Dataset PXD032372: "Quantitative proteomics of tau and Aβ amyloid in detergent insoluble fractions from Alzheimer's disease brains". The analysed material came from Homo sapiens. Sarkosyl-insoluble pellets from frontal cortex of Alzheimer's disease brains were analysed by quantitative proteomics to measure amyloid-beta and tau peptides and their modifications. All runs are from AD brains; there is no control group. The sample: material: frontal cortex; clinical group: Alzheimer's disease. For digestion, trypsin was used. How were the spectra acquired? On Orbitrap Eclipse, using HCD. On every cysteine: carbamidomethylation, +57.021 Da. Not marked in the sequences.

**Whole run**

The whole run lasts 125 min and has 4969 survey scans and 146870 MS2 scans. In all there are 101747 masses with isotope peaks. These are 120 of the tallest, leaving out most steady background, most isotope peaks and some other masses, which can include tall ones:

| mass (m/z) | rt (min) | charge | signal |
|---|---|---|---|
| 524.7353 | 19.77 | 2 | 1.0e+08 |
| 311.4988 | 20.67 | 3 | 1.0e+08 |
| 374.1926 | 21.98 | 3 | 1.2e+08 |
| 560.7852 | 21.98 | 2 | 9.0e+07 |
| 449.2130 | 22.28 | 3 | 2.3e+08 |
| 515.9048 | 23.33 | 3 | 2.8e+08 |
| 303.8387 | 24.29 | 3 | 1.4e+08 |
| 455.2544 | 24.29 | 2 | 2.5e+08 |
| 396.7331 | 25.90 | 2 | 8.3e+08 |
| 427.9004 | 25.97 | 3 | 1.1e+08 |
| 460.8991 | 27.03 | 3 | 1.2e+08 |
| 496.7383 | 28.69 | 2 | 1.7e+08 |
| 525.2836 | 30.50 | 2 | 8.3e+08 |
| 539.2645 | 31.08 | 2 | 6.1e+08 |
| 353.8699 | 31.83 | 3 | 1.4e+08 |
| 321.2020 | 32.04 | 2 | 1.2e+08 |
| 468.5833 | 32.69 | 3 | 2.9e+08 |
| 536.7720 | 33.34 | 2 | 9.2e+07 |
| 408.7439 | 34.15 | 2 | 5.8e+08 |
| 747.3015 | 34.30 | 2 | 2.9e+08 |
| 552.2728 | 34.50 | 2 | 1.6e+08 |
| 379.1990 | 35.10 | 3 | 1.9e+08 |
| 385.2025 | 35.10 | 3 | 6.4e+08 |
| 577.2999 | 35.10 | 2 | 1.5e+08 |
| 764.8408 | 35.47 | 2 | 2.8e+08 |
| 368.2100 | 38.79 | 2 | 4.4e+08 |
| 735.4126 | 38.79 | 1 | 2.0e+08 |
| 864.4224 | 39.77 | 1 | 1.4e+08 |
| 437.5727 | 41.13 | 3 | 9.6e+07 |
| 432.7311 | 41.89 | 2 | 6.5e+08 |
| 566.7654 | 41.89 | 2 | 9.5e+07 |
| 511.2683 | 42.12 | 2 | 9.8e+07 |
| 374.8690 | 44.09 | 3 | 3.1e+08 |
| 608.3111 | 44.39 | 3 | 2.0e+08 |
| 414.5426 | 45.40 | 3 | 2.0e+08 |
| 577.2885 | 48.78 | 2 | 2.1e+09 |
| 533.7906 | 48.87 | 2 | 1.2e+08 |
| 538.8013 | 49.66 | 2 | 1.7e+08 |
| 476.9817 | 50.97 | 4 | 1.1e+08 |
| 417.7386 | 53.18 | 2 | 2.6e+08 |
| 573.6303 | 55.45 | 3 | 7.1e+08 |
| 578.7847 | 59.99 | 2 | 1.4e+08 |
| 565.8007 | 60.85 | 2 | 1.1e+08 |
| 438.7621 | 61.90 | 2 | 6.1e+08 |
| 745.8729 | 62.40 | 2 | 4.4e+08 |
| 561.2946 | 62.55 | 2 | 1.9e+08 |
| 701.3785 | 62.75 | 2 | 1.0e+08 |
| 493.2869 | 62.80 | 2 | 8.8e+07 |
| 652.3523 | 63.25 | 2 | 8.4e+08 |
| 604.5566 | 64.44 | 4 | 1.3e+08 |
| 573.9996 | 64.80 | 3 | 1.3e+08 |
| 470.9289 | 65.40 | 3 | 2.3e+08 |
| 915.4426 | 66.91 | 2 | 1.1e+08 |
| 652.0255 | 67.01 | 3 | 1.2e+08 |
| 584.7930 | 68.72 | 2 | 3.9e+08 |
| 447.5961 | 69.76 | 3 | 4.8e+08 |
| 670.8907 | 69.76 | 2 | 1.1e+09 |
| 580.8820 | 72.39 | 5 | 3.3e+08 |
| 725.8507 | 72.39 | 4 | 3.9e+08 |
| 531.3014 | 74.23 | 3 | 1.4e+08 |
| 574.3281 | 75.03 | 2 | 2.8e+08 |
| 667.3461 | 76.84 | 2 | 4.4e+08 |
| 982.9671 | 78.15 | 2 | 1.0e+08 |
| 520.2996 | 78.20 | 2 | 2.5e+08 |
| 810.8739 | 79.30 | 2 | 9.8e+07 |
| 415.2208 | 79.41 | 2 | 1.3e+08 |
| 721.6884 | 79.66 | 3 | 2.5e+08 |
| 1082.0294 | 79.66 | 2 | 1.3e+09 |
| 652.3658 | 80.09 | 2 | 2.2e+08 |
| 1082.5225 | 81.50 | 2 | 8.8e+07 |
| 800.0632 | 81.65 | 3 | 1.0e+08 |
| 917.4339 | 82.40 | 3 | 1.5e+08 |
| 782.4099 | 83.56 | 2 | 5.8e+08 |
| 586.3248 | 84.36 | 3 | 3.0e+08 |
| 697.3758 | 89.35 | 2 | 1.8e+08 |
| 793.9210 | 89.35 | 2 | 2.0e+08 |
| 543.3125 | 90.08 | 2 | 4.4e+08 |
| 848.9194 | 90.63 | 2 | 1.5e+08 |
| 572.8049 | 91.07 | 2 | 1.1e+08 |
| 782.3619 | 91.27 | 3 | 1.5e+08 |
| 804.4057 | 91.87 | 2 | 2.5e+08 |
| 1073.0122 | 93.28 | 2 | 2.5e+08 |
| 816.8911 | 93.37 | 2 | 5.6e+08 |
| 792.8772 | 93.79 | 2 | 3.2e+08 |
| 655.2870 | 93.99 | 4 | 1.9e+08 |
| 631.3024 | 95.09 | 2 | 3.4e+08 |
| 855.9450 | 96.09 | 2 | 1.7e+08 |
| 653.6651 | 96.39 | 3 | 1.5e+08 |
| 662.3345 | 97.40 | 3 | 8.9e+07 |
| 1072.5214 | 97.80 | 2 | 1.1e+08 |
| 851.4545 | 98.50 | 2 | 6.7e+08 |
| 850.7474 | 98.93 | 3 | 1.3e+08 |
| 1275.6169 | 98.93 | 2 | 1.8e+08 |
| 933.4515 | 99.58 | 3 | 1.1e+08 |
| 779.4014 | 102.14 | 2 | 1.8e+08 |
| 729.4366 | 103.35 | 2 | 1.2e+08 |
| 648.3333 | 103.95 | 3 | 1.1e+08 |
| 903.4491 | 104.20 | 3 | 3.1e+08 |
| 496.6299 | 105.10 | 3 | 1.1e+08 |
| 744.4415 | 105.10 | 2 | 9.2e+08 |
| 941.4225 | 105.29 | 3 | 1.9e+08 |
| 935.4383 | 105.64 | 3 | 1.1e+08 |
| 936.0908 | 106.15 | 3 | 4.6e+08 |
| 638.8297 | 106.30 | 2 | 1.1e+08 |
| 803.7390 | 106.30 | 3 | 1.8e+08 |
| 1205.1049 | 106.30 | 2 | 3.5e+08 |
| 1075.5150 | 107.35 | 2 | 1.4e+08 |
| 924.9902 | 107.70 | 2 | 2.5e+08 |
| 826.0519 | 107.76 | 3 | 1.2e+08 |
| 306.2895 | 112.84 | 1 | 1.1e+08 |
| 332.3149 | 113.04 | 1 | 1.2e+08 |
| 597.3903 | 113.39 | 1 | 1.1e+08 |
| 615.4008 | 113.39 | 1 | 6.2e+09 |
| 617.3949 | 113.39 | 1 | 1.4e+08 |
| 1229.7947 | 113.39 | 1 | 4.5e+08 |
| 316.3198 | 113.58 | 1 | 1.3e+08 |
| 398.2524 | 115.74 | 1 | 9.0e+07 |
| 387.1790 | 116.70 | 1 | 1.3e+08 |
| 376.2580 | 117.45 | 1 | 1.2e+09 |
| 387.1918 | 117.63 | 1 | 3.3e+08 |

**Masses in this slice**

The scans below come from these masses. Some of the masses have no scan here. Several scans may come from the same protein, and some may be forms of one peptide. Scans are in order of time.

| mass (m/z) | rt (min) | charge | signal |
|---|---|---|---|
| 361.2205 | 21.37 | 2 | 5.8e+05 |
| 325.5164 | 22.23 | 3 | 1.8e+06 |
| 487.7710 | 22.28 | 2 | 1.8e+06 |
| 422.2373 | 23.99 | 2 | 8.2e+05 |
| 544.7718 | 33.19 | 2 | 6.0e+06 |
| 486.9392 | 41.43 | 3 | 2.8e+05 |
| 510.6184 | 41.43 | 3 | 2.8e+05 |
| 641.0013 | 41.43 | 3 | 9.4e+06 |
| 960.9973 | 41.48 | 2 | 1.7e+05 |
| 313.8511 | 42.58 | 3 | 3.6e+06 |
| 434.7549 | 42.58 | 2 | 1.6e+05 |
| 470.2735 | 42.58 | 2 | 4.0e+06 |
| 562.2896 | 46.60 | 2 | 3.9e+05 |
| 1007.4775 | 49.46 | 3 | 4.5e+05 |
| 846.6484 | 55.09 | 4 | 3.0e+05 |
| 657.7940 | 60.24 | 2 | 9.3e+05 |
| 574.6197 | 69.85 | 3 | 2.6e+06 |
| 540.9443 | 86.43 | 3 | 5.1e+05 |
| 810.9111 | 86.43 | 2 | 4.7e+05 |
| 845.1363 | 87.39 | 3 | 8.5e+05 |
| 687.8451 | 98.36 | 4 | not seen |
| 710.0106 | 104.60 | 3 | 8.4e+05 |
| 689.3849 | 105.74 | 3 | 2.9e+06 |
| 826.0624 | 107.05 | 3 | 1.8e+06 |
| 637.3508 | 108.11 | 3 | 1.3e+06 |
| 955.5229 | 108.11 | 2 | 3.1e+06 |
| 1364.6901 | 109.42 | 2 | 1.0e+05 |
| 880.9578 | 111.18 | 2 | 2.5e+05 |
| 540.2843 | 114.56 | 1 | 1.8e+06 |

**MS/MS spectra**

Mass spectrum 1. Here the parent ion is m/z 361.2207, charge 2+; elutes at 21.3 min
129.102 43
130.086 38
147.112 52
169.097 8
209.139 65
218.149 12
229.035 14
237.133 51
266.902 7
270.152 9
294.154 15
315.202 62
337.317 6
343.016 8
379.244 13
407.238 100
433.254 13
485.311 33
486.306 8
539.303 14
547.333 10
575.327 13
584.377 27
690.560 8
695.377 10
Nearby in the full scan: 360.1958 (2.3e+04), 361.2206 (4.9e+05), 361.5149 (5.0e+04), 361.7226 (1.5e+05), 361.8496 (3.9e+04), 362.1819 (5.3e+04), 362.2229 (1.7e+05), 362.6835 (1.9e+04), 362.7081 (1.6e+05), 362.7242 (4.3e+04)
Possible peptides:
* HVGLPAK (confidence 0.99)
Protein: Glutaminase kidney isoform, mitochondrial (GLS, O94925) (or a close relative)
Annotated peaks: y1-H2O (129.102), y1-NH3 (130.086), y1 (147.112), int(PA) (169.097), a2 (209.139), y2 (218.149), b2 (237.133), b3 (294.154), y3 (315.202), a4 (379.244), b4 (407.238), y5 (485.311), a6 (547.333), b6 (575.327), y6 (584.377)

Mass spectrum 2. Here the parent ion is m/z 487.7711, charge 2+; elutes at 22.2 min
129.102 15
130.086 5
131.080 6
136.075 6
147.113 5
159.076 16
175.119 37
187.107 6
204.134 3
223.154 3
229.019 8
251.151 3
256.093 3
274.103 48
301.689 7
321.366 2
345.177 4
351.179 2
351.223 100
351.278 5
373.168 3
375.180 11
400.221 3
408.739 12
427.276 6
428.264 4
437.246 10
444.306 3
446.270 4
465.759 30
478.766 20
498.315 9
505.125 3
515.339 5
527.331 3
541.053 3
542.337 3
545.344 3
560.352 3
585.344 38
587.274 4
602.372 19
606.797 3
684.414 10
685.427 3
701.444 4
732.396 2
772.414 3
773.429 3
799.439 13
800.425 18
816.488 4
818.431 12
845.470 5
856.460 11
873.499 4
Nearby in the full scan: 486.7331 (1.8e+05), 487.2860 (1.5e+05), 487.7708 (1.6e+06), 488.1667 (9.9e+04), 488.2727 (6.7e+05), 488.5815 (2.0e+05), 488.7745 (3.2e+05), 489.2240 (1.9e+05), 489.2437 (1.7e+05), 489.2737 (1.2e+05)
Possible peptides:
* TGDVSALRR (confidence 0.99)
Protein: Glutaminase kidney isoform, mitochondrial (GLS, O94925)
Annotated peaks: a2 (131.080), b2 (159.076), y1 (175.119), int(VS) (187.107), b3-H2O (256.093), b3 (274.103), y5^2 (301.689), a4 (345.177), y6^2 (351.223), b4 (373.168), y7-NH3^2 (400.221), y7^2 (408.739), y3-NH3 (427.276), y8^2 (437.246), y3 (444.306), precursor-H2O^2 (478.766), y4-NH3 (498.315), y4 (515.339), y5-NH3 (585.344), y5 (602.372), y6-NH3 (684.414), y6 (701.444), y7-NH3 (799.439), b8 (800.425), y8-NH3 (856.460), y8 (873.499)

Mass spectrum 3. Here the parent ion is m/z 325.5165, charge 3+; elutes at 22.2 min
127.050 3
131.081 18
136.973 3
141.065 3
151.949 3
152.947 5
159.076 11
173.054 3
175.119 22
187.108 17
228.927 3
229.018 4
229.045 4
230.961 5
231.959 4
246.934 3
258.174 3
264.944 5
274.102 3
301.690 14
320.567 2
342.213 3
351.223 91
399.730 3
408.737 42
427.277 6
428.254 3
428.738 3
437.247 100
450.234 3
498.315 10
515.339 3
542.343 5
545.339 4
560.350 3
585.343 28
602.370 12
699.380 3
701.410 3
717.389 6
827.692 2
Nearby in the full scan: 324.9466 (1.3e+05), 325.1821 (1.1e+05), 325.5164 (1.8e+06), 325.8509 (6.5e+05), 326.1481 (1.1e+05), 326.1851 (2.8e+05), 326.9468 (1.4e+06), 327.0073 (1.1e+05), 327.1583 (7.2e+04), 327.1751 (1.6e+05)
Same neutral mass as scan 2, at another charge and at about the same time. The peaks in common include that scan's b3, y1, y4, y5, y5^2, y6^2, y7^2 and y8^2.
Possible peptides:
* TGDVSALRR (confidence 0.99)
Protein: Glutaminase kidney isoform, mitochondrial (GLS, O94925)
Annotated peaks: a2 (131.081), b2-H2O (141.065), b2 (159.076), int(GD) (173.054), y1 (175.119), int(VS) (187.108), y4^2 (258.174), b3 (274.102), y5^2 (301.690), y6^2 (351.223), y7-H2O^2 (399.730), y7^2 (408.737), y3-NH3 (427.277), y8-NH3^2 (428.738), y8^2 (437.247), y4-NH3 (498.315), y4 (515.339), y5-NH3 (585.343), y5 (602.370)

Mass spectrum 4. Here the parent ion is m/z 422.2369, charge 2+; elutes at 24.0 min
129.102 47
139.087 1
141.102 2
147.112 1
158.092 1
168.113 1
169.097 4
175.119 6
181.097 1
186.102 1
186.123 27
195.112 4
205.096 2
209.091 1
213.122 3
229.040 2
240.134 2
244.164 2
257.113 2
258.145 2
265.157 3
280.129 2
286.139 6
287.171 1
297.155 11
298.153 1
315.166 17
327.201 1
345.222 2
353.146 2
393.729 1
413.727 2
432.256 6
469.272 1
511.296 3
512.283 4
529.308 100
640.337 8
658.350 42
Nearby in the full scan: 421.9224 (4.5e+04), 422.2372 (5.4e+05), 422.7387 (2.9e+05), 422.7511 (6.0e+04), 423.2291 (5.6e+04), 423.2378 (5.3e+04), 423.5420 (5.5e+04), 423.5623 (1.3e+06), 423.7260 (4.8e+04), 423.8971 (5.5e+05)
Possible peptides:
* GKEPSGLR (confidence 0.99)
Protein: Glutaminase kidney isoform, mitochondrial (GLS, O94925) (or a close relative)
Annotated peaks: y1-NH3 (158.092), b2-H2O (168.113), b2-NH3 (169.097), y1 (175.119), b2 (186.123), int(KE-H2O) (240.134), int(KE) (258.145), y5^2 (265.157), a3 (287.171), b3-H2O (297.155), b3 (315.166), y3 (345.222), y7^2 (393.729), precursor-NH3^2 (413.727), y4 (432.256), y5-H2O (511.296), y5-NH3 (512.283), y5 (529.308), y6-H2O (640.337), y6 (658.350)

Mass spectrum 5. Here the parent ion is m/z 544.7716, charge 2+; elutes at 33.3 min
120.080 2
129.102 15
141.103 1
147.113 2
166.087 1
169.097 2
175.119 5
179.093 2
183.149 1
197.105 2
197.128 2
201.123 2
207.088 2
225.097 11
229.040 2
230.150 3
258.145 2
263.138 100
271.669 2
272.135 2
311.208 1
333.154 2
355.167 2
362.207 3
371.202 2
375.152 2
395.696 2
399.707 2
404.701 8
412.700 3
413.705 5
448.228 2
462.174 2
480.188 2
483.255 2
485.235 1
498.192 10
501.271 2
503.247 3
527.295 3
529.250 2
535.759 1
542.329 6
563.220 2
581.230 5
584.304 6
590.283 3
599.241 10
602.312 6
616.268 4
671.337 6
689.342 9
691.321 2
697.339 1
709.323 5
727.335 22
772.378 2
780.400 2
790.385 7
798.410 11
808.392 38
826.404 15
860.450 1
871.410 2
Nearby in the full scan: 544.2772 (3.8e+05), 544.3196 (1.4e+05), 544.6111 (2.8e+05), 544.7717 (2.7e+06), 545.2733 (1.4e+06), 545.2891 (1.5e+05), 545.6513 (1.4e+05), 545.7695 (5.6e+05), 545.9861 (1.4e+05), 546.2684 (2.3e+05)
Possible peptides:
* HSTGDTKVPF (confidence 0.99)
Protein: Glutaminase kidney isoform, mitochondrial (GLS, O94925)
Annotated peaks: imm. F (120.080), y1 (166.087), a2 (197.105), int(VP) (197.128), b2-H2O (207.088), b2 (225.097), int(TK) (230.150), y2 (263.138), b7-H2O^2 (355.167), y3 (362.207), int(TGDT) (375.152), b8-H2O^2 (404.701), b8^2 (413.705), b5-H2O (480.188), b5 (498.192), b6-H2O (581.230), b6 (599.241), y6-NH3 (689.342), b7-H2O (709.323), b7 (727.335), a8 (798.410), b8-H2O (808.392), b8 (826.404)

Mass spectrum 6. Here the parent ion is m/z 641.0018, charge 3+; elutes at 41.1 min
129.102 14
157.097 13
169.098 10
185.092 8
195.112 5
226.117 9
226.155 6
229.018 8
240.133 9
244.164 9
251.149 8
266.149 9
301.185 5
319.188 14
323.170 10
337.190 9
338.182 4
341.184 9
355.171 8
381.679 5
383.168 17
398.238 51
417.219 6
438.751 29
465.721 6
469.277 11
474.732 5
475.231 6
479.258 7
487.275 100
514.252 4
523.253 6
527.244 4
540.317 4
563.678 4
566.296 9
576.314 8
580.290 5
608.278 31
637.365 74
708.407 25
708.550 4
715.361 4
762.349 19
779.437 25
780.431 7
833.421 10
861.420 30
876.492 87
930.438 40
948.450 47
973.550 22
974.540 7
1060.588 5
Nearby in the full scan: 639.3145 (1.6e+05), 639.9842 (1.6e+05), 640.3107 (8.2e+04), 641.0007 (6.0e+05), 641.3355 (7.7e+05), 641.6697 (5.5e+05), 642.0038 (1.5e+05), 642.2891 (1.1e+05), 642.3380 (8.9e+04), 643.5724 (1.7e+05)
Possible peptides:
* GSTHPQPGVSPPAAPAAPGPK (confidence 0.99)
Protein: Glutaminase kidney isoform, mitochondrial (GLS, O94925)
Annotated peaks: y1-H2O (129.102), int(GV) (157.097), int(PA) (169.098), int(SP) (185.092), int(PP) (195.112), int(PQ) (226.117), y2-H2O (226.155), int(PAA) (240.133), y2 (244.164), int(PPA) (266.149), y3 (301.185), y7^2 (319.188), int(PQP) (323.170), int(PGVS) (341.184), a4 (355.171), b8^2 (381.679), b4 (383.168), y4 (398.238), y10^2 (438.751), b10-H2O^2 (465.721), y5 (469.277), b10^2 (474.732), b10^2 iso1 (475.231), int(PQPGV) (479.258), y11^2 (487.275), b11-H2O^2 (514.252), b11^2 (523.253), y6 (540.317), int(PQPGVS) (566.296), b6 (608.278), y7 (637.365), y8 (708.407), b8 (762.349), y9 (779.437), a9 (833.421), b9 (861.420), y10 (876.492), b10-H2O (930.438), b10 (948.450), y11 (973.550), y12 (1060.588)

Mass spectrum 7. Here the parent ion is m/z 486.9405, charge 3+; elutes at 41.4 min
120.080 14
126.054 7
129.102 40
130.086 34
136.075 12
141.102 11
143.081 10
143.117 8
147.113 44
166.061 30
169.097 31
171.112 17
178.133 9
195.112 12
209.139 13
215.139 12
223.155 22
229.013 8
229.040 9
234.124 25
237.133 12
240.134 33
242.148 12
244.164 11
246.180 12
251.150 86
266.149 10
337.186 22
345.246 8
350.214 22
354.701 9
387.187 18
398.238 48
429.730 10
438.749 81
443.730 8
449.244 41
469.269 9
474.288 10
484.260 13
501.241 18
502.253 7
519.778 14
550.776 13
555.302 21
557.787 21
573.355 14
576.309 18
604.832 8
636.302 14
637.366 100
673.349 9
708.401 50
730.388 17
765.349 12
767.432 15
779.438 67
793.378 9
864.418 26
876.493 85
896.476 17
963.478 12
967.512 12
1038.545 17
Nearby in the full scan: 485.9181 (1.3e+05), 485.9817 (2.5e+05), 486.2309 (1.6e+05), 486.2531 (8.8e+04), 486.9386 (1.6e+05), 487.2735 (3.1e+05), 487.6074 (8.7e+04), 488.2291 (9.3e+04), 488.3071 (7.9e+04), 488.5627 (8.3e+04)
Possible peptides:
* LHVAAAEGHVEVVK (confidence 0.99)
Protein: Glutaminase kidney isoform, mitochondrial (GLS, O94925)
Annotated peaks: y1-H2O (129.102), y1-NH3 (130.086), y1 (147.113), a2 (223.155), int(VAA) (242.148), y2 (246.180), b2 (251.150), y3 (345.246), b3 (350.214), b9^2 (443.730), y13^3 (449.244), y4 (474.288), y9^2 (484.260), y10^2 (519.778), y11^2 (555.302), b11^2 (557.787), y5 (573.355), y12^2 (604.832), y13^2 (673.349), y7 (767.432), y8 (896.476), y9 (967.512), y10 (1038.545)

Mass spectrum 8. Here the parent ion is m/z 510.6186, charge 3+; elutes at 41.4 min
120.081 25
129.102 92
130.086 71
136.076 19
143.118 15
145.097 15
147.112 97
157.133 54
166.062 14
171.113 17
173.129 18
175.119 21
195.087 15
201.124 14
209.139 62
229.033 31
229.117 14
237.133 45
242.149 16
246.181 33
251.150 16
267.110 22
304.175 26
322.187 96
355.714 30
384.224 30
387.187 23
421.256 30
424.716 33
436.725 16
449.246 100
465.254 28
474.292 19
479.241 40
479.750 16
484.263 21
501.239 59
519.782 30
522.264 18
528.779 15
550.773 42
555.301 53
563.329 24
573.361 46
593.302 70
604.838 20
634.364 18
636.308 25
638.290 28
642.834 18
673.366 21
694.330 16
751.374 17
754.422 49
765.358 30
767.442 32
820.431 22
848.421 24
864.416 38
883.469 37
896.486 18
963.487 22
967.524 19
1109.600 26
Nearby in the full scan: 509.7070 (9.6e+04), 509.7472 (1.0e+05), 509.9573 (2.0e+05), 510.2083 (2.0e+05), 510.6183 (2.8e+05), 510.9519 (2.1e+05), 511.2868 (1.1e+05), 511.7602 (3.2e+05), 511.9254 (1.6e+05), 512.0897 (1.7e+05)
Against scan 7, the neutral mass is about 71.03 Da heavier. The two peak together, so the shorter may have broken off the longer in the ion source. Shared peaks include scan 7's y7, y8, y9, y9^2, y10^2, y11^2, y12^2 and y13^3. Moved by the same mass, divided by the ion's charge: that scan's b2 to 322.187 (b3 here), b3 to 421.256 (b4 here), b11^2 to 593.302 (b12^2 here), y10 to 1109.600 (y11 here).
Possible peptides:
* ALHVAAAEGHVEVVK (confidence 0.99)
Protein: Glutaminase kidney isoform, mitochondrial (GLS, O94925)
Annotated peaks: y1-H2O (129.102), y1-NH3 (130.086), int(VA-CO) (143.118), y1 (147.112), a2 (157.133), int(VA) (171.113), y3^2 (173.129), int(GH) (195.087), int(VE-CO) (201.124), int(HV-CO) (209.139), int(VE) (229.117), int(HV) (237.133), int(VAA) (242.149), y2 (246.181), int(LH) (251.150), b3-H2O (304.175), b3 (322.187), y6^2 (355.714), y7^2 (384.224), b4 (421.256), y13^3 (449.246), y4 (474.292), y9^2 (484.263), y10^2 (519.782), b11^2 (528.779), y11^2 (555.301), b6 (563.329), y5 (573.361), b12^2 (593.302), y12^2 (604.838), b7 (634.364), b13^2 (642.834), y13^2 (673.366), y7 (767.442), b9 (820.431), y8 (896.486), y9 (967.524), y11 (1109.600)

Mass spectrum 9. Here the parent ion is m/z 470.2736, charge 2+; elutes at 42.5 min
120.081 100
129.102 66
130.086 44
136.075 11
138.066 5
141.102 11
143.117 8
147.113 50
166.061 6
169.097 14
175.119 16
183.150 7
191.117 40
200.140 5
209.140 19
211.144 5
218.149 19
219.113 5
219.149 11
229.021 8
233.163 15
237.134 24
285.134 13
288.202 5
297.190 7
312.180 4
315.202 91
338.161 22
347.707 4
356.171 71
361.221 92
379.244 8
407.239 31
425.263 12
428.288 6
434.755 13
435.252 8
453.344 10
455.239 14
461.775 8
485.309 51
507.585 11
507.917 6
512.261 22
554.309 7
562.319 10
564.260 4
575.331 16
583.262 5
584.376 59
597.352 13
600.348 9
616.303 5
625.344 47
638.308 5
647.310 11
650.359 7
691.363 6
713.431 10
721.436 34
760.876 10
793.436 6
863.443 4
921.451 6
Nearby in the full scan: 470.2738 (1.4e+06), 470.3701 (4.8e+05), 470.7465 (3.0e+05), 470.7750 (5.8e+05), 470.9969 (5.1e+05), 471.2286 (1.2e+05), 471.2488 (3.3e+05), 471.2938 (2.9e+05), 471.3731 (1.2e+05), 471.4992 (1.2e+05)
Relative to scan 1, this peptide measures about 218.11 Da heavier. The peaks in common include scan 1's y1, y2, y3, y5 and y6. Moved by the same mass: scan 1's b2 to 455.239 (b4 here), b3 to 512.261 (b5 here), b4 to 625.344 (b6 here), b6 to 793.436 (b8 here).
Possible peptides:
* AFHVGLPAK (confidence 0.99)
Protein: Glutaminase kidney isoform, mitochondrial (GLS, O94925) (or a close relative)
Annotated peaks: imm. F (120.081), y1-H2O (129.102), y1-NH3 (130.086), int(PA-CO) (141.102), y1 (147.113), int(PA) (169.097), int(LP-CO) (183.150), a2 (191.117), y2-H2O (200.140), int(HV-CO) (209.140), int(LP) (211.144), y2 (218.149), b2 (219.113), int(HV) (237.134), int(FH) (285.134), y3-H2O (297.190), y3 (315.202), b3-H2O (338.161), b3 (356.171), y7^2 (361.221), int(HVGL) (407.239), y4 (428.288), y8^2 (434.755), b4 (455.239), y5 (485.309), b5 (512.261), y6 (584.376), a6 (597.352), b6 (625.344), y7 (721.436), b8 (793.436)

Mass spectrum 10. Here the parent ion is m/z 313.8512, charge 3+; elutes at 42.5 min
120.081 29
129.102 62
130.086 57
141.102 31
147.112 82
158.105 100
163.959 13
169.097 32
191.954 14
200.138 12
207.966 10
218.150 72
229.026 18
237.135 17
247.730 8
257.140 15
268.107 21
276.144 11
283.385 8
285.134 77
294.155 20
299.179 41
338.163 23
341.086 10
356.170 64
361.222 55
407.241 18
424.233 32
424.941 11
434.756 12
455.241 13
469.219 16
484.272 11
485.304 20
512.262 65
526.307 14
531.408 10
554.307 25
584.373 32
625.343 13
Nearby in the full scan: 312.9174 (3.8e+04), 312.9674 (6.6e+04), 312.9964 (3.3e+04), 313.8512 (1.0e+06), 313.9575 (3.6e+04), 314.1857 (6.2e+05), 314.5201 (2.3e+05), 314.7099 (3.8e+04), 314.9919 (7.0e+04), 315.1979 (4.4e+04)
Same neutral mass as scan 9, at another charge and at about the same time. The peaks in common include scan 9's b5, b6, y1, y2, y5, y6, y7^2 and y8^2.
Possible peptides:
* AFHVGLPAK (confidence 0.99)
Protein: Glutaminase kidney isoform, mitochondrial (GLS, O94925) (or a close relative)
Annotated peaks: imm. F (120.081), y1-H2O (129.102), y1-NH3 (130.086), int(PA-CO) (141.102), y1 (147.112), y3^2 (158.105), int(PA) (169.097), y2-H2O (200.138), y2 (218.150), int(HV) (237.135), int(FH-CO) (257.140), int(FH) (285.134), int(HVG) (294.155), b3-H2O (338.163), b3 (356.170), y7^2 (361.222), int(HVGL) (407.241), y8^2 (434.756), b4 (455.241), y5 (485.304), b5 (512.262), y6 (584.373), b6 (625.343)

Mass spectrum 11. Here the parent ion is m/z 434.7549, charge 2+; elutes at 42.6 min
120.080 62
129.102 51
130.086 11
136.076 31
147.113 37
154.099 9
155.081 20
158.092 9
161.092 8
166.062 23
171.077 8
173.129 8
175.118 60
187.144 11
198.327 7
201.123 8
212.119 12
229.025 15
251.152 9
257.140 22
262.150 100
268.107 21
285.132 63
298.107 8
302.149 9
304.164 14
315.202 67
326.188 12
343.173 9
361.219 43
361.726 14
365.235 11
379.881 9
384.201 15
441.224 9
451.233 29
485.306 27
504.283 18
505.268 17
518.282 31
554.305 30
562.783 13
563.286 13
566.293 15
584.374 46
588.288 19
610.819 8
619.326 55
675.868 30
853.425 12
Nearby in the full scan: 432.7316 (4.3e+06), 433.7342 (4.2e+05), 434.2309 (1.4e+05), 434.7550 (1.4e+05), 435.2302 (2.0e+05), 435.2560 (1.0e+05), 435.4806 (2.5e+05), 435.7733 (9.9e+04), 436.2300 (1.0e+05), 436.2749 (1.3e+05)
Relative to scan 10, the neutral mass is about 71.04 Da lighter. The two peak together, so the shorter may have broken off the longer in the ion source. The peaks in common include scan 10's y1, y5, y6 and y7^2. Moved by the same mass: scan 10's b3 to 285.132 (b2 here), b4 to 384.201 (b3 here), b5 to 441.224 (b4 here), b6 to 554.305 (b5 here).
Possible peptides:
* FHVGLPAK (confidence 0.99)
Protein: Glutaminase kidney isoform, mitochondrial (GLS, O94925) (or a close relative)
Annotated peaks: imm. F (120.080), y1-H2O (129.102), y1-NH3 (130.086), y1 (147.113), y2-NH3 (201.123), a2 (257.140), b2 (285.132), y3 (315.202), b6^2 (326.188), y7^2 (361.219), b3 (384.201), b4 (441.224), y5 (485.306), b5 (554.305), y6 (584.374)

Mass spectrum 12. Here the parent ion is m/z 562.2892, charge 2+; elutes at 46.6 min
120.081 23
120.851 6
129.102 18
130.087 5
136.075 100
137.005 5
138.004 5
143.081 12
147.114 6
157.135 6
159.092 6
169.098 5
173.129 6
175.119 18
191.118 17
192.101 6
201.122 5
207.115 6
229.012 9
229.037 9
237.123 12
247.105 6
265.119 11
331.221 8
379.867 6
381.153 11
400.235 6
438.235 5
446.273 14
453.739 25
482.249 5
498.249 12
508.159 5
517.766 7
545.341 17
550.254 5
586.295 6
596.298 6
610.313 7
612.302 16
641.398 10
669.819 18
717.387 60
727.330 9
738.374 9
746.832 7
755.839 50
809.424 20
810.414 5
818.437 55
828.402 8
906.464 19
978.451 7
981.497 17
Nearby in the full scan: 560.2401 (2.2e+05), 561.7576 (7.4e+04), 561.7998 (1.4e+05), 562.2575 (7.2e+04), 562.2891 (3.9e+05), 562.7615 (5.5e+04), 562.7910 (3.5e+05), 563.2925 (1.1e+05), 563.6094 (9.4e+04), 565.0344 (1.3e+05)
Possible peptides:
* AAYTGDVSALR (confidence 0.99)
Protein: Glutaminase kidney isoform, mitochondrial (GLS, O94925)
Annotated peaks: imm. Y (136.075), b2 (143.081), y1 (175.119), int(YT-CO) (237.123), int(YT) (265.119), y4 (446.273), y9-H2O^2 (482.249), y10-H2O^2 (517.766), y5 (545.341), y7 (717.387), y8 (818.437), y9 (981.497)

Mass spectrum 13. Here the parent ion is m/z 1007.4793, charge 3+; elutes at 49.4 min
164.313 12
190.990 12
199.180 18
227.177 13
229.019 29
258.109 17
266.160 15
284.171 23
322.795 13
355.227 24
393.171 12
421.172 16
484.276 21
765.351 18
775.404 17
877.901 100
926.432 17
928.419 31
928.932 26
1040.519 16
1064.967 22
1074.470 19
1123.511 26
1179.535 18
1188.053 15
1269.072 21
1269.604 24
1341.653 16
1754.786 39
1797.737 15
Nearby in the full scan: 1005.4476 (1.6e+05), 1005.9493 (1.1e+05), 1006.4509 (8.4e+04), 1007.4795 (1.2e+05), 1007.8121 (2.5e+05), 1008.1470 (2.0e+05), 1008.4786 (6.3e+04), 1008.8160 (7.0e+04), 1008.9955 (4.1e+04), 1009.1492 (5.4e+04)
Possible peptides:
* ILQEYQVQYTPQGDSDN(+0.98)GKENQTVHK (confidence 0.65)
* ILQEYQVQYTPQGDSDNGKEN(+0.98)QTVHK (confidence 0.15)
* none of these (confidence 0.20)
The peaks do not settle the modification site.
Protein: Glutaminase kidney isoform, mitochondrial (GLS, O94925), if the peptide is right
Annotated peaks (top candidate): a2 (199.180), b2 (227.177), int(QE) (258.109), y2-H2O (266.160), y2 (284.171), b3 (355.227), int(QEY) (421.172), b4 (484.276), y14^2 (765.351), b6 (775.404), y16^2 (877.901), y17^2 (928.419), y19-H2O^2 (1064.967), y20^2 (1123.511), b22^2 (1269.072), y16 (1754.786)

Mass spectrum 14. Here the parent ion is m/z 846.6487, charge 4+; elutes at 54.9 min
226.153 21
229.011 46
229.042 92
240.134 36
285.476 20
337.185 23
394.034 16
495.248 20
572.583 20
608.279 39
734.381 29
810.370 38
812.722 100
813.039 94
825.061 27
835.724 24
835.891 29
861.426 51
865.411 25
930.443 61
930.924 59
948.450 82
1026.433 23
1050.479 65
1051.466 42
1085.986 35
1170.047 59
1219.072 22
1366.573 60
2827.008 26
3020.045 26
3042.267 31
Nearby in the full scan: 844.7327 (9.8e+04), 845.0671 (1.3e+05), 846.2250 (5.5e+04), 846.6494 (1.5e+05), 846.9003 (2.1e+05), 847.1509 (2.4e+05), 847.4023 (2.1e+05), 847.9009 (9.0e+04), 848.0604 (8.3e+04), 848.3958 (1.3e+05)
Against scan 6, the neutral mass is about 1462.58 Da heavier. Shared peaks include that scan's b6, b9 and b10. Moved by the same mass, divided by the ion's charge: scan 6's y7^2 to 1050.479 (y22^2 here), y10^2 to 1170.047 (y25^2 here).
Possible peptides:
* GSTHPQPGVSPPAAPAAPGPKDGPGETDAFGN(+0.98)SEGK (confidence 0.80)
* none of these (confidence 0.20)
Protein: Glutaminase kidney isoform, mitochondrial (GLS, O94925), if the peptide is right
Annotated peaks: int(PK) (226.153), int(PAA) (240.134), int(PPAA) (337.185), b6 (608.279), y8 (810.370), y26^3 (812.722), b9 (861.426), b10-H2O (930.443), y19^2 (930.924), b10 (948.450), y10 (1026.433), y22^2 (1050.479), y23^2 (1085.986), y25^2 (1170.047), y14 (1366.573)

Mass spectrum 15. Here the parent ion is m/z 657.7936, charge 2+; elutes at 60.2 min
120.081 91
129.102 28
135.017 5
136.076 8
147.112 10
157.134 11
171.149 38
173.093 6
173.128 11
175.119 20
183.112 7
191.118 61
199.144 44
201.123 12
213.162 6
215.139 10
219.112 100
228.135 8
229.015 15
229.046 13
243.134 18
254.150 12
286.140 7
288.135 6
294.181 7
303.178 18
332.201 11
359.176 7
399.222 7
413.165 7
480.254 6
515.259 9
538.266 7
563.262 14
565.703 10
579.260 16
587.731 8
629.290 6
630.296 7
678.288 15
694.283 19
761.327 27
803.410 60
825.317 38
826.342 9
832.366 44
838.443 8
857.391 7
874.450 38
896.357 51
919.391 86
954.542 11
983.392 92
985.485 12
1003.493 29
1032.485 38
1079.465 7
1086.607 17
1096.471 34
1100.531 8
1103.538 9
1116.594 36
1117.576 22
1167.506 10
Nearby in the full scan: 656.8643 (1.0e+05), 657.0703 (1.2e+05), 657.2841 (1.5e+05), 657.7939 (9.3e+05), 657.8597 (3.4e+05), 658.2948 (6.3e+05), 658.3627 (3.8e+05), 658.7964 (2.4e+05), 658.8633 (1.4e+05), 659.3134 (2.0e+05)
Possible peptides:
* FALSAM(+15.99)DMEQR (confidence 0.50)
* FALSAMDM(+15.99)EQR (confidence 0.45)
The peaks do not settle the modification site.
Protein: Glutaminase kidney isoform, mitochondrial (GLS, O94925)
Annotated peaks (top candidate): imm. F (120.081), int(LS-CO) (173.128), y1 (175.119), int(LS-H2O) (183.112), a2 (191.118), int(LS) (201.123), b2 (219.112), y2 (303.178), b3 (332.201), y6^2 (413.165), y4 (563.262), y5 (678.288), y6-CH4SO (761.327), y6 (825.317), y7-CH4SO (832.366), y7 (896.357), y8-CH4SO (919.391), y8 (983.392), y9-NH3 (1079.465), y9 (1096.471), y10 (1167.506)

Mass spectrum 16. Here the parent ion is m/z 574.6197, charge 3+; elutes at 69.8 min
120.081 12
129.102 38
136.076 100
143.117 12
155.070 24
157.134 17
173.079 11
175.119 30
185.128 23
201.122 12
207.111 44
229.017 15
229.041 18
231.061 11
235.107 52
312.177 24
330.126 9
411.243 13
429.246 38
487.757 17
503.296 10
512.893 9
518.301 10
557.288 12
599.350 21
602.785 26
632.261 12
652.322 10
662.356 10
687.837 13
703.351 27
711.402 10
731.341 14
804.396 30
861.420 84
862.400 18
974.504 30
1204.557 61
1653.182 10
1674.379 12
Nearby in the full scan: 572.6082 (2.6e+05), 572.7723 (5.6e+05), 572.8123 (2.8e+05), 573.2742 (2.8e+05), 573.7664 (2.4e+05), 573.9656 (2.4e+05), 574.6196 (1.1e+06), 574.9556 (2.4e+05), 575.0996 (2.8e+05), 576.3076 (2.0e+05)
Possible peptides:
* YAIAVN(+0.98)DLGTEYVHR (confidence 0.95)
Protein: Glutaminase kidney isoform, mitochondrial (GLS, O94925)
Annotated peaks: imm. Y (136.076), int(AI-CO) (157.134), y1 (175.119), int(AI) (185.128), a2 (207.111), int(N(+0.98)D) (231.061), b2 (235.107), y2 (312.177), int(VN(+0.98)D) (330.126), y3 (411.243), y8^2 (487.757), b5 (518.301), y4-NH3 (557.288), y10^2 (602.785), y11^2 (652.322), y12^2 (687.837), y5 (703.351), y6 (804.396), b8 (861.420), y8 (974.504), y10 (1204.557)

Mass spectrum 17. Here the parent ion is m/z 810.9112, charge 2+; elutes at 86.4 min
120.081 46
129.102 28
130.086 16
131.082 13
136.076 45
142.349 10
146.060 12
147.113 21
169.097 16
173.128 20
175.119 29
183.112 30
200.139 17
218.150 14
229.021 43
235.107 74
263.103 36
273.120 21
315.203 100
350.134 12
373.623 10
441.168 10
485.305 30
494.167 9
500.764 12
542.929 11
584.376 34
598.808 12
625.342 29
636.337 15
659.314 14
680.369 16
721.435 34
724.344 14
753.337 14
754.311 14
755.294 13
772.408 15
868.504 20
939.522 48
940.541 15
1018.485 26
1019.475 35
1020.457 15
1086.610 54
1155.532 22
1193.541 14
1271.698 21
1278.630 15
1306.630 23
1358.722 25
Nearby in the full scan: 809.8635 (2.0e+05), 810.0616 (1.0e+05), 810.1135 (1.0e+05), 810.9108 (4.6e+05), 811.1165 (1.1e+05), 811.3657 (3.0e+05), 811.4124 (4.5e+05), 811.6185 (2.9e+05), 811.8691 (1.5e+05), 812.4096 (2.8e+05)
Compared with scan 9, this peptide measures about 681.28 Da heavier. The peaks in common include scan 9's y1, y2, y3, y5, y6 and y7. Shifted by that mass: that scan's b5 to 1193.541 (b11 here), b6 to 1306.630 (b12 here).
Possible peptides:
* DFSGQFAFHVGLPAK (confidence 0.99)
Protein: Glutaminase kidney isoform, mitochondrial (GLS, O94925) (or a close relative)
Annotated peaks: imm. F (120.081), y1-H2O (129.102), y1-NH3 (130.086), y1 (147.113), int(PA) (169.097), y2-H2O (200.139), y2 (218.150), a2 (235.107), b2 (263.103), int(SGQ) (273.120), y3 (315.203), b3 (350.134), y5 (485.305), y6 (584.376), y7 (721.435), y8 (868.504), y10 (1086.610), b11 (1193.541), y12 (1271.698), a12 (1278.630), b12 (1306.630), y13 (1358.722)

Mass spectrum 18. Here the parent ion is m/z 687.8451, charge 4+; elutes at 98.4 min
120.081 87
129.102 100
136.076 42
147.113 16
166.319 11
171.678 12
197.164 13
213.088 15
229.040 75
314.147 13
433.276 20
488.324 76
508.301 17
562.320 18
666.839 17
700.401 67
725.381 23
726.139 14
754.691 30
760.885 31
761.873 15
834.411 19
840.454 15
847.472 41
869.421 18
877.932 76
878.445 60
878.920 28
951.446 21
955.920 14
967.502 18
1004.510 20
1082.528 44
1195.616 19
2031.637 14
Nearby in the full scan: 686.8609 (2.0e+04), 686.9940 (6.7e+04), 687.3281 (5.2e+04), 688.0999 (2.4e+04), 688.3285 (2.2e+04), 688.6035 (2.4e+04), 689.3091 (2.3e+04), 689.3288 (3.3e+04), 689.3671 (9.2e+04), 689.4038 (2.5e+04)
Possible peptides:
* KFVIPDFM(+15.99)SFTSHIDELYESAKK (confidence 0.99)
Protein: Glutaminase kidney isoform, mitochondrial (GLS, O94925)
Annotated peaks: imm. F (120.081), y1-H2O (129.102), imm. Y (136.076), y1 (147.113), int(PD) (213.088), y4 (433.276), b4 (488.324), y5 (562.320), y11^2 (666.839), b6 (700.401), y6 (725.381), y13^2 (760.885), y14^2 (834.411), b7 (847.472), y15-NH3^2 (869.421), y15^2 (877.932), y16^2 (951.446), y8 (967.502), y9 (1082.528), y10 (1195.616)

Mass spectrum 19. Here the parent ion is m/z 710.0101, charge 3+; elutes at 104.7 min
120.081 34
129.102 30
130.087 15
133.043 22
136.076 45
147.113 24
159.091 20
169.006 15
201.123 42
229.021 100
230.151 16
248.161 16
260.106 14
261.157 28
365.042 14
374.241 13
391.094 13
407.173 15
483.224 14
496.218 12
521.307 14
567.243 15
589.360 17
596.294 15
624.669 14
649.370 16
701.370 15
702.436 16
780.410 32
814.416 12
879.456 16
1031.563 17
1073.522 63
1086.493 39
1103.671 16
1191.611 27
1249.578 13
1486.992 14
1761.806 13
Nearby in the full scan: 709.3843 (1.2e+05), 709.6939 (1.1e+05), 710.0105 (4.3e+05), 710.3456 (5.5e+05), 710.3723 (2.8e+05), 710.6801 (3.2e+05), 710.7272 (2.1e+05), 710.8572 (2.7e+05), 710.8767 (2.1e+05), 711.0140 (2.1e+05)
Possible peptides:
* (-17.03)-QGVNNAEKFDYVMQFLNK (confidence 0.99)
Protein: Glutaminase kidney isoform, mitochondrial (GLS, O94925)
Annotated peaks: imm. F (120.081), y1-H2O (129.102), y1-NH3 (130.087), imm. Y (136.076), y1 (147.113), y2 (261.157), y3 (374.241), b5 (496.218), y4 (521.307), y5 (649.370), y6 (780.410), b10 (1086.493)

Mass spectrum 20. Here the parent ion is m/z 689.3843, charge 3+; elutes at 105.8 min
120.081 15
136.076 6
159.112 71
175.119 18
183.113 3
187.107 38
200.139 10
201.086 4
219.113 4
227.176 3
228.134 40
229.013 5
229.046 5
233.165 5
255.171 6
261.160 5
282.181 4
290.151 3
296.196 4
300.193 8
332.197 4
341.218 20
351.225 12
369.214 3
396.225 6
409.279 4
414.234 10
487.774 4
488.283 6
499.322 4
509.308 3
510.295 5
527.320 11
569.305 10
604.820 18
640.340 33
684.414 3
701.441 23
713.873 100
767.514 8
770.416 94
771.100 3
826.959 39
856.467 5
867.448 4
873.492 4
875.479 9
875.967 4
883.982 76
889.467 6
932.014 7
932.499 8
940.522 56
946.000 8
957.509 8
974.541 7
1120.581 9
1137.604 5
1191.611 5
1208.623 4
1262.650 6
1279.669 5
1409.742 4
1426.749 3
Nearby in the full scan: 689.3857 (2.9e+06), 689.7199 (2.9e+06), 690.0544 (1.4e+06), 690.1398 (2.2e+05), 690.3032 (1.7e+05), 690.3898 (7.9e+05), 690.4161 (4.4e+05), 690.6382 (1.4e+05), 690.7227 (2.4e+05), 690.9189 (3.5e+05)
Compared with scan 2, the neutral mass is about 1091.60 Da heavier. The peaks in common include scan 2's y1, y6, y6^2 and y8.
Possible peptides:
* SVINLLFAAYTGDVSALRR (confidence 0.99)
Protein: Glutaminase kidney isoform, mitochondrial (GLS, O94925)
Annotated peaks: imm. F (120.081), imm. Y (136.076), a2 (159.112), y1 (175.119), b2 (187.107), int(IN-CO) (200.139), int(FA) (219.113), int(LL) (227.176), int(IN) (228.134), int(LF-CO) (233.165), int(LF) (261.160), b3-H2O (282.181), int(FAA) (290.151), b3 (300.193), int(LFA) (332.197), int(INL) (341.218), y6^2 (351.225), b4-H2O (396.225), b4 (414.234), y9^2 (487.774), int(NLLF) (488.283), a5 (499.322), b5-H2O (509.308), b5-NH3 (510.295), b5 (527.320), y10^2 (569.305), y11^2 (604.820), y12^2 (640.340), y6-NH3 (684.414), y6 (701.441), y13^2 (713.873), y14^2 (770.416), y15^2 (826.959), y8-NH3 (856.467), y8 (873.492), y16-NH3^2 (875.479), y16^2 (883.982), y17-NH3^2 (932.014), y17^2 (940.522), y9-NH3 (957.509), y9 (974.541), y10-NH3 (1120.581), y10 (1137.604), y11-NH3 (1191.611), y11 (1208.623), y12-NH3 (1262.650), y12 (1279.669), y13 (1426.749)

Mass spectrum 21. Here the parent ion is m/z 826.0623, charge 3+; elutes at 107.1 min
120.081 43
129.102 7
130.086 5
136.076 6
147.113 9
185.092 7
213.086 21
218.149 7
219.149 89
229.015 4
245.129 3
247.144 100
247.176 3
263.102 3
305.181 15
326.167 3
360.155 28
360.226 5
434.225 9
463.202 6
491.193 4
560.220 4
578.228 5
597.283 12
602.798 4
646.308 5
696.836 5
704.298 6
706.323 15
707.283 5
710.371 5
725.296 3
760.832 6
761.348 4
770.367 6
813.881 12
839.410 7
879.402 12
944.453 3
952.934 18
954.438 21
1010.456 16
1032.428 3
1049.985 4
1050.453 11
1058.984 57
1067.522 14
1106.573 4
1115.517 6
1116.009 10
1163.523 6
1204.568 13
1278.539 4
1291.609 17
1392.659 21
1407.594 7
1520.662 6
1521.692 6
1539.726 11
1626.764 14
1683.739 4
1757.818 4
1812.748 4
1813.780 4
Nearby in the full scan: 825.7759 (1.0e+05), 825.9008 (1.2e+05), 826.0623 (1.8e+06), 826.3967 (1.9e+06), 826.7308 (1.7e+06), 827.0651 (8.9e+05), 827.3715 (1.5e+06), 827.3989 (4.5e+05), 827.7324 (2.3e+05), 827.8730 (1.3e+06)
Possible peptides:
* FVIPDFMSFTSHIDELYESAK (confidence 0.99)
Protein: Glutaminase kidney isoform, mitochondrial (GLS, O94925)
Annotated peaks: imm. F (120.081), y1-H2O (129.102), y1-NH3 (130.086), imm. Y (136.076), y1 (147.113), int(PD-CO) (185.092), int(PD) (213.086), y2 (218.149), a2 (219.149), b2 (247.144), int(DF) (263.102), y3 (305.181), int(IPD) (326.167), int(PDF) (360.155), b3 (360.226), y4 (434.225), int(PDFM) (491.193), int(PDFMS) (578.228), y5 (597.283), y10^2 (602.798), y11^2 (646.308), y12^2 (696.836), y18^3 (706.323), y6 (710.371), int(PDFMSF) (725.296), y13^2 (770.367), y14^2 (813.881), y7 (839.410), y15^2 (879.402), y16^2 (952.934), y8 (954.438), y17^2 (1010.456), y18-H2O^2 (1049.985), y18-NH3^2 (1050.453), y18^2 (1058.984), y9 (1067.522), y19^2 (1115.517), y19^2 iso1 (1116.009), y10 (1204.568), y11 (1291.609), y12 (1392.659), y13 (1539.726), y14 (1626.764), y15 (1757.818)

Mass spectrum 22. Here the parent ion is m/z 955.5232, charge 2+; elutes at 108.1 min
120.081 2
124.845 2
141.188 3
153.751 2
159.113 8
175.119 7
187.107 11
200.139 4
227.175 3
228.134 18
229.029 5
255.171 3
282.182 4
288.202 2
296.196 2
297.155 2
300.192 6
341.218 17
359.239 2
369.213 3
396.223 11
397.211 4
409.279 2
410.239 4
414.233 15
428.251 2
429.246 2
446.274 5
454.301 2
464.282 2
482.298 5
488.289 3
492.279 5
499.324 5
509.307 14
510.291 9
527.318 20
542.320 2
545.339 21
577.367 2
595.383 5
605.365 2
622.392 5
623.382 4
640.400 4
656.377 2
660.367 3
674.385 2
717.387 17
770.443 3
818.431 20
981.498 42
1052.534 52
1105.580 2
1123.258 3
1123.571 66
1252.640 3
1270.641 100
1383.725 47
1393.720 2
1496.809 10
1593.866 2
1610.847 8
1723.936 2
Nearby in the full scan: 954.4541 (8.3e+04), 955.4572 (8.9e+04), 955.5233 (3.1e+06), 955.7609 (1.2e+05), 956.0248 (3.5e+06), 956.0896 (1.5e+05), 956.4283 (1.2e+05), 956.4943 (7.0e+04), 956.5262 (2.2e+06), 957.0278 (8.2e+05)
Relative to scan 20, the neutral mass is about 156.10 Da lighter. Shared peaks include scan 20's b2, b3, b4, b5 and y1. Moved by the same mass: that scan's y6 to 545.339 (y5 here), y8 to 717.387 (y7 here), y9 to 818.431 (y8 here), y10 to 981.498 (y9 here), y11 to 1052.534 (y10 here).
Possible peptides:
* SVINLLFAAYTGDVSALR (confidence 0.99)
Protein: Glutaminase kidney isoform, mitochondrial (GLS, O94925)
Annotated peaks: imm. F (120.081), a2 (159.113), y1 (175.119), b2 (187.107), int(IN-CO) (200.139), int(LL) (227.175), int(IN) (228.134), b3-H2O (282.182), y2 (288.202), b3 (300.192), int(INL) (341.218), y3 (359.239), b4-H2O (396.223), b4-NH3 (397.211), b4 (414.233), y4-NH3 (429.246), y4 (446.274), int(INLL) (454.301), int(NLLF) (488.289), a5 (499.324), b5-H2O (509.307), b5-NH3 (510.291), b5 (527.318), y5 (545.339), b6-H2O (622.392), b6 (640.400), y6 (660.367), y7 (717.387), b7-NH3 (770.443), y8 (818.431), y9 (981.498), y10 (1052.534), y11 (1123.571), y12-H2O (1252.640), y12 (1270.641), y13 (1383.725), y14 (1496.809), y15 (1610.847), y16 (1723.936)

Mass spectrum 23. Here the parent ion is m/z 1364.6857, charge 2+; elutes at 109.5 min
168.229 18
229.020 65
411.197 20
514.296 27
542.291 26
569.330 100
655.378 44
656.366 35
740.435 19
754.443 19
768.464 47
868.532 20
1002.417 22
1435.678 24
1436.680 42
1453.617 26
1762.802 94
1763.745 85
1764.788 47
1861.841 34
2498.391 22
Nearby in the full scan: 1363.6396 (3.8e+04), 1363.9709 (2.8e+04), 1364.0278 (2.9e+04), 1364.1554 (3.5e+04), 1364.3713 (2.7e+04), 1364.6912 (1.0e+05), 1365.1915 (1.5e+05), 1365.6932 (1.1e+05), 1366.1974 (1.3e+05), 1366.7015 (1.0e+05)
Possible peptides:
* SGVAGGILLVVPNVMGMMCWSPPLDK (confidence 0.90)
Protein: Glutaminase kidney isoform, mitochondrial (GLS, O94925)
Annotated peaks: b6-H2O (411.197), a7 (514.296), b7 (542.291), y5 (569.330), b8 (655.378), y6 (656.366), b9 (768.464), y15 (1762.802), y16 (1861.841)

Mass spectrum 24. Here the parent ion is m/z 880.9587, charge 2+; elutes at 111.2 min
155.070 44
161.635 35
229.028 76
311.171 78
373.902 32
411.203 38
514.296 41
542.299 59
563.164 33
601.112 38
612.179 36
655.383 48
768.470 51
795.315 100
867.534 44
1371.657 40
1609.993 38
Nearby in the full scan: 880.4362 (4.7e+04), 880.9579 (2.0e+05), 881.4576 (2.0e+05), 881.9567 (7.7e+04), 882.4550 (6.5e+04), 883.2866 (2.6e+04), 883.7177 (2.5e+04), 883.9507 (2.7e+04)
Compared with scan 23, the neutral mass is about 967.45 Da lighter. Recurring here: that scan's b7, b8 and b9.
Possible peptides:
* SGVAGGILLVVPNVM(+15.99)GMM (confidence 0.55)
* SGVAGGILLVVPNVMGM(+15.99)M (confidence 0.30)
* SGVAGGILLVVP(+15.99)NVMGMM (confidence 0.05)
The peaks do not settle the modification site.
Protein: Glutaminase kidney isoform, mitochondrial (GLS, O94925)
Annotated peaks (top candidate): b6-H2O (411.203), b7 (542.299), b8 (655.383), b9 (768.470), b10 (867.534)

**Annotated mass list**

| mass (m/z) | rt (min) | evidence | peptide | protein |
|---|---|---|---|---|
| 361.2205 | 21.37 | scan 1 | HVGLPAK | GLS (or a close relative) |
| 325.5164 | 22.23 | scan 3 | TGDVSALRR | GLS |
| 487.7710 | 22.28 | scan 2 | TGDVSALRR | GLS |
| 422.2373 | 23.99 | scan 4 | GKEPSGLR | GLS (or a close relative) |
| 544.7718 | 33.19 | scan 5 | HSTGDTKVPF | GLS |
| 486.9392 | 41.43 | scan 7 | LHVAAAEGHVEVVK | GLS |
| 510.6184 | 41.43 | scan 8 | ALHVAAAEGHVEVVK | GLS |
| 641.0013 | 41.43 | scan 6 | GSTHPQPGVSPPAAPAAPGPK | GLS |
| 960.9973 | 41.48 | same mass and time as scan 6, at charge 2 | GSTHPQPGVSPPAAPAAPGPK | GLS |
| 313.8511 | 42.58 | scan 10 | AFHVGLPAK | GLS (or a close relative) |
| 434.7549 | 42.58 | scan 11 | FHVGLPAK | GLS (or a close relative) |
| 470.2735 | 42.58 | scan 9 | AFHVGLPAK | GLS (or a close relative) |
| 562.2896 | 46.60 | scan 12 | AAYTGDVSALR | GLS |
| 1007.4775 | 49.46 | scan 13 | ILQEYQVQYTPQGDSDN(+0.98)GKENQTVHK (uncertain) | GLS, if the peptide is right |
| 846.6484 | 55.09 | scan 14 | GSTHPQPGVSPPAAPAAPGPKDGPGETDAFGN(+0.98)SEGK (uncertain) | GLS, if the peptide is right |
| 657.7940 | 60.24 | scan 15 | FALSAM(+15.99)DMEQR (site uncertain) | GLS |
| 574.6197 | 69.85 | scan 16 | YAIAVN(+0.98)DLGTEYVHR | GLS |
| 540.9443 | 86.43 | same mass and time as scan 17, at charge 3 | DFSGQFAFHVGLPAK | GLS (or a close relative) |
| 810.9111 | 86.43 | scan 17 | DFSGQFAFHVGLPAK | GLS (or a close relative) |
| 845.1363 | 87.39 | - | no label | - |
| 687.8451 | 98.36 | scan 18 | KFVIPDFM(+15.99)SFTSHIDELYESAKK | GLS |
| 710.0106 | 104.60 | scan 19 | (-17.03)-QGVNNAEKFDYVMQFLNK | GLS |
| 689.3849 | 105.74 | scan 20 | SVINLLFAAYTGDVSALRR | GLS |
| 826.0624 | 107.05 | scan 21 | FVIPDFMSFTSHIDELYESAK | GLS |
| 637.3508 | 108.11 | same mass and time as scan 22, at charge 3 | SVINLLFAAYTGDVSALR | GLS |
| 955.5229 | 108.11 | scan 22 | SVINLLFAAYTGDVSALR | GLS |
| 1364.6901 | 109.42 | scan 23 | SGVAGGILLVVPNVMGMMCWSPPLDK | GLS |
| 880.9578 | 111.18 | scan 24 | SGVAGGILLVVPNVM(+15.99)GMM (site uncertain) | GLS |
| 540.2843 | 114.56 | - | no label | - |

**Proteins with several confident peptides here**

- Scans 1, 2, 3, 4, 5, 6, 7, 8, 9, 10, 11, 12, 15, 16, 17, 18, 19, 20, 21, 22, 23 and 24: 20 peptides of Glutaminase kidney isoform, mitochondrial (GLS, O94925). These scans cover residues 86-106, 218-240, 273-282, 293-307, 310-317, 347-364, 467-507, 553-582 and 589-603 of its 669 residues. 5 of the peptides could also come from a close relative. Scans 13 and 14 may belong here too.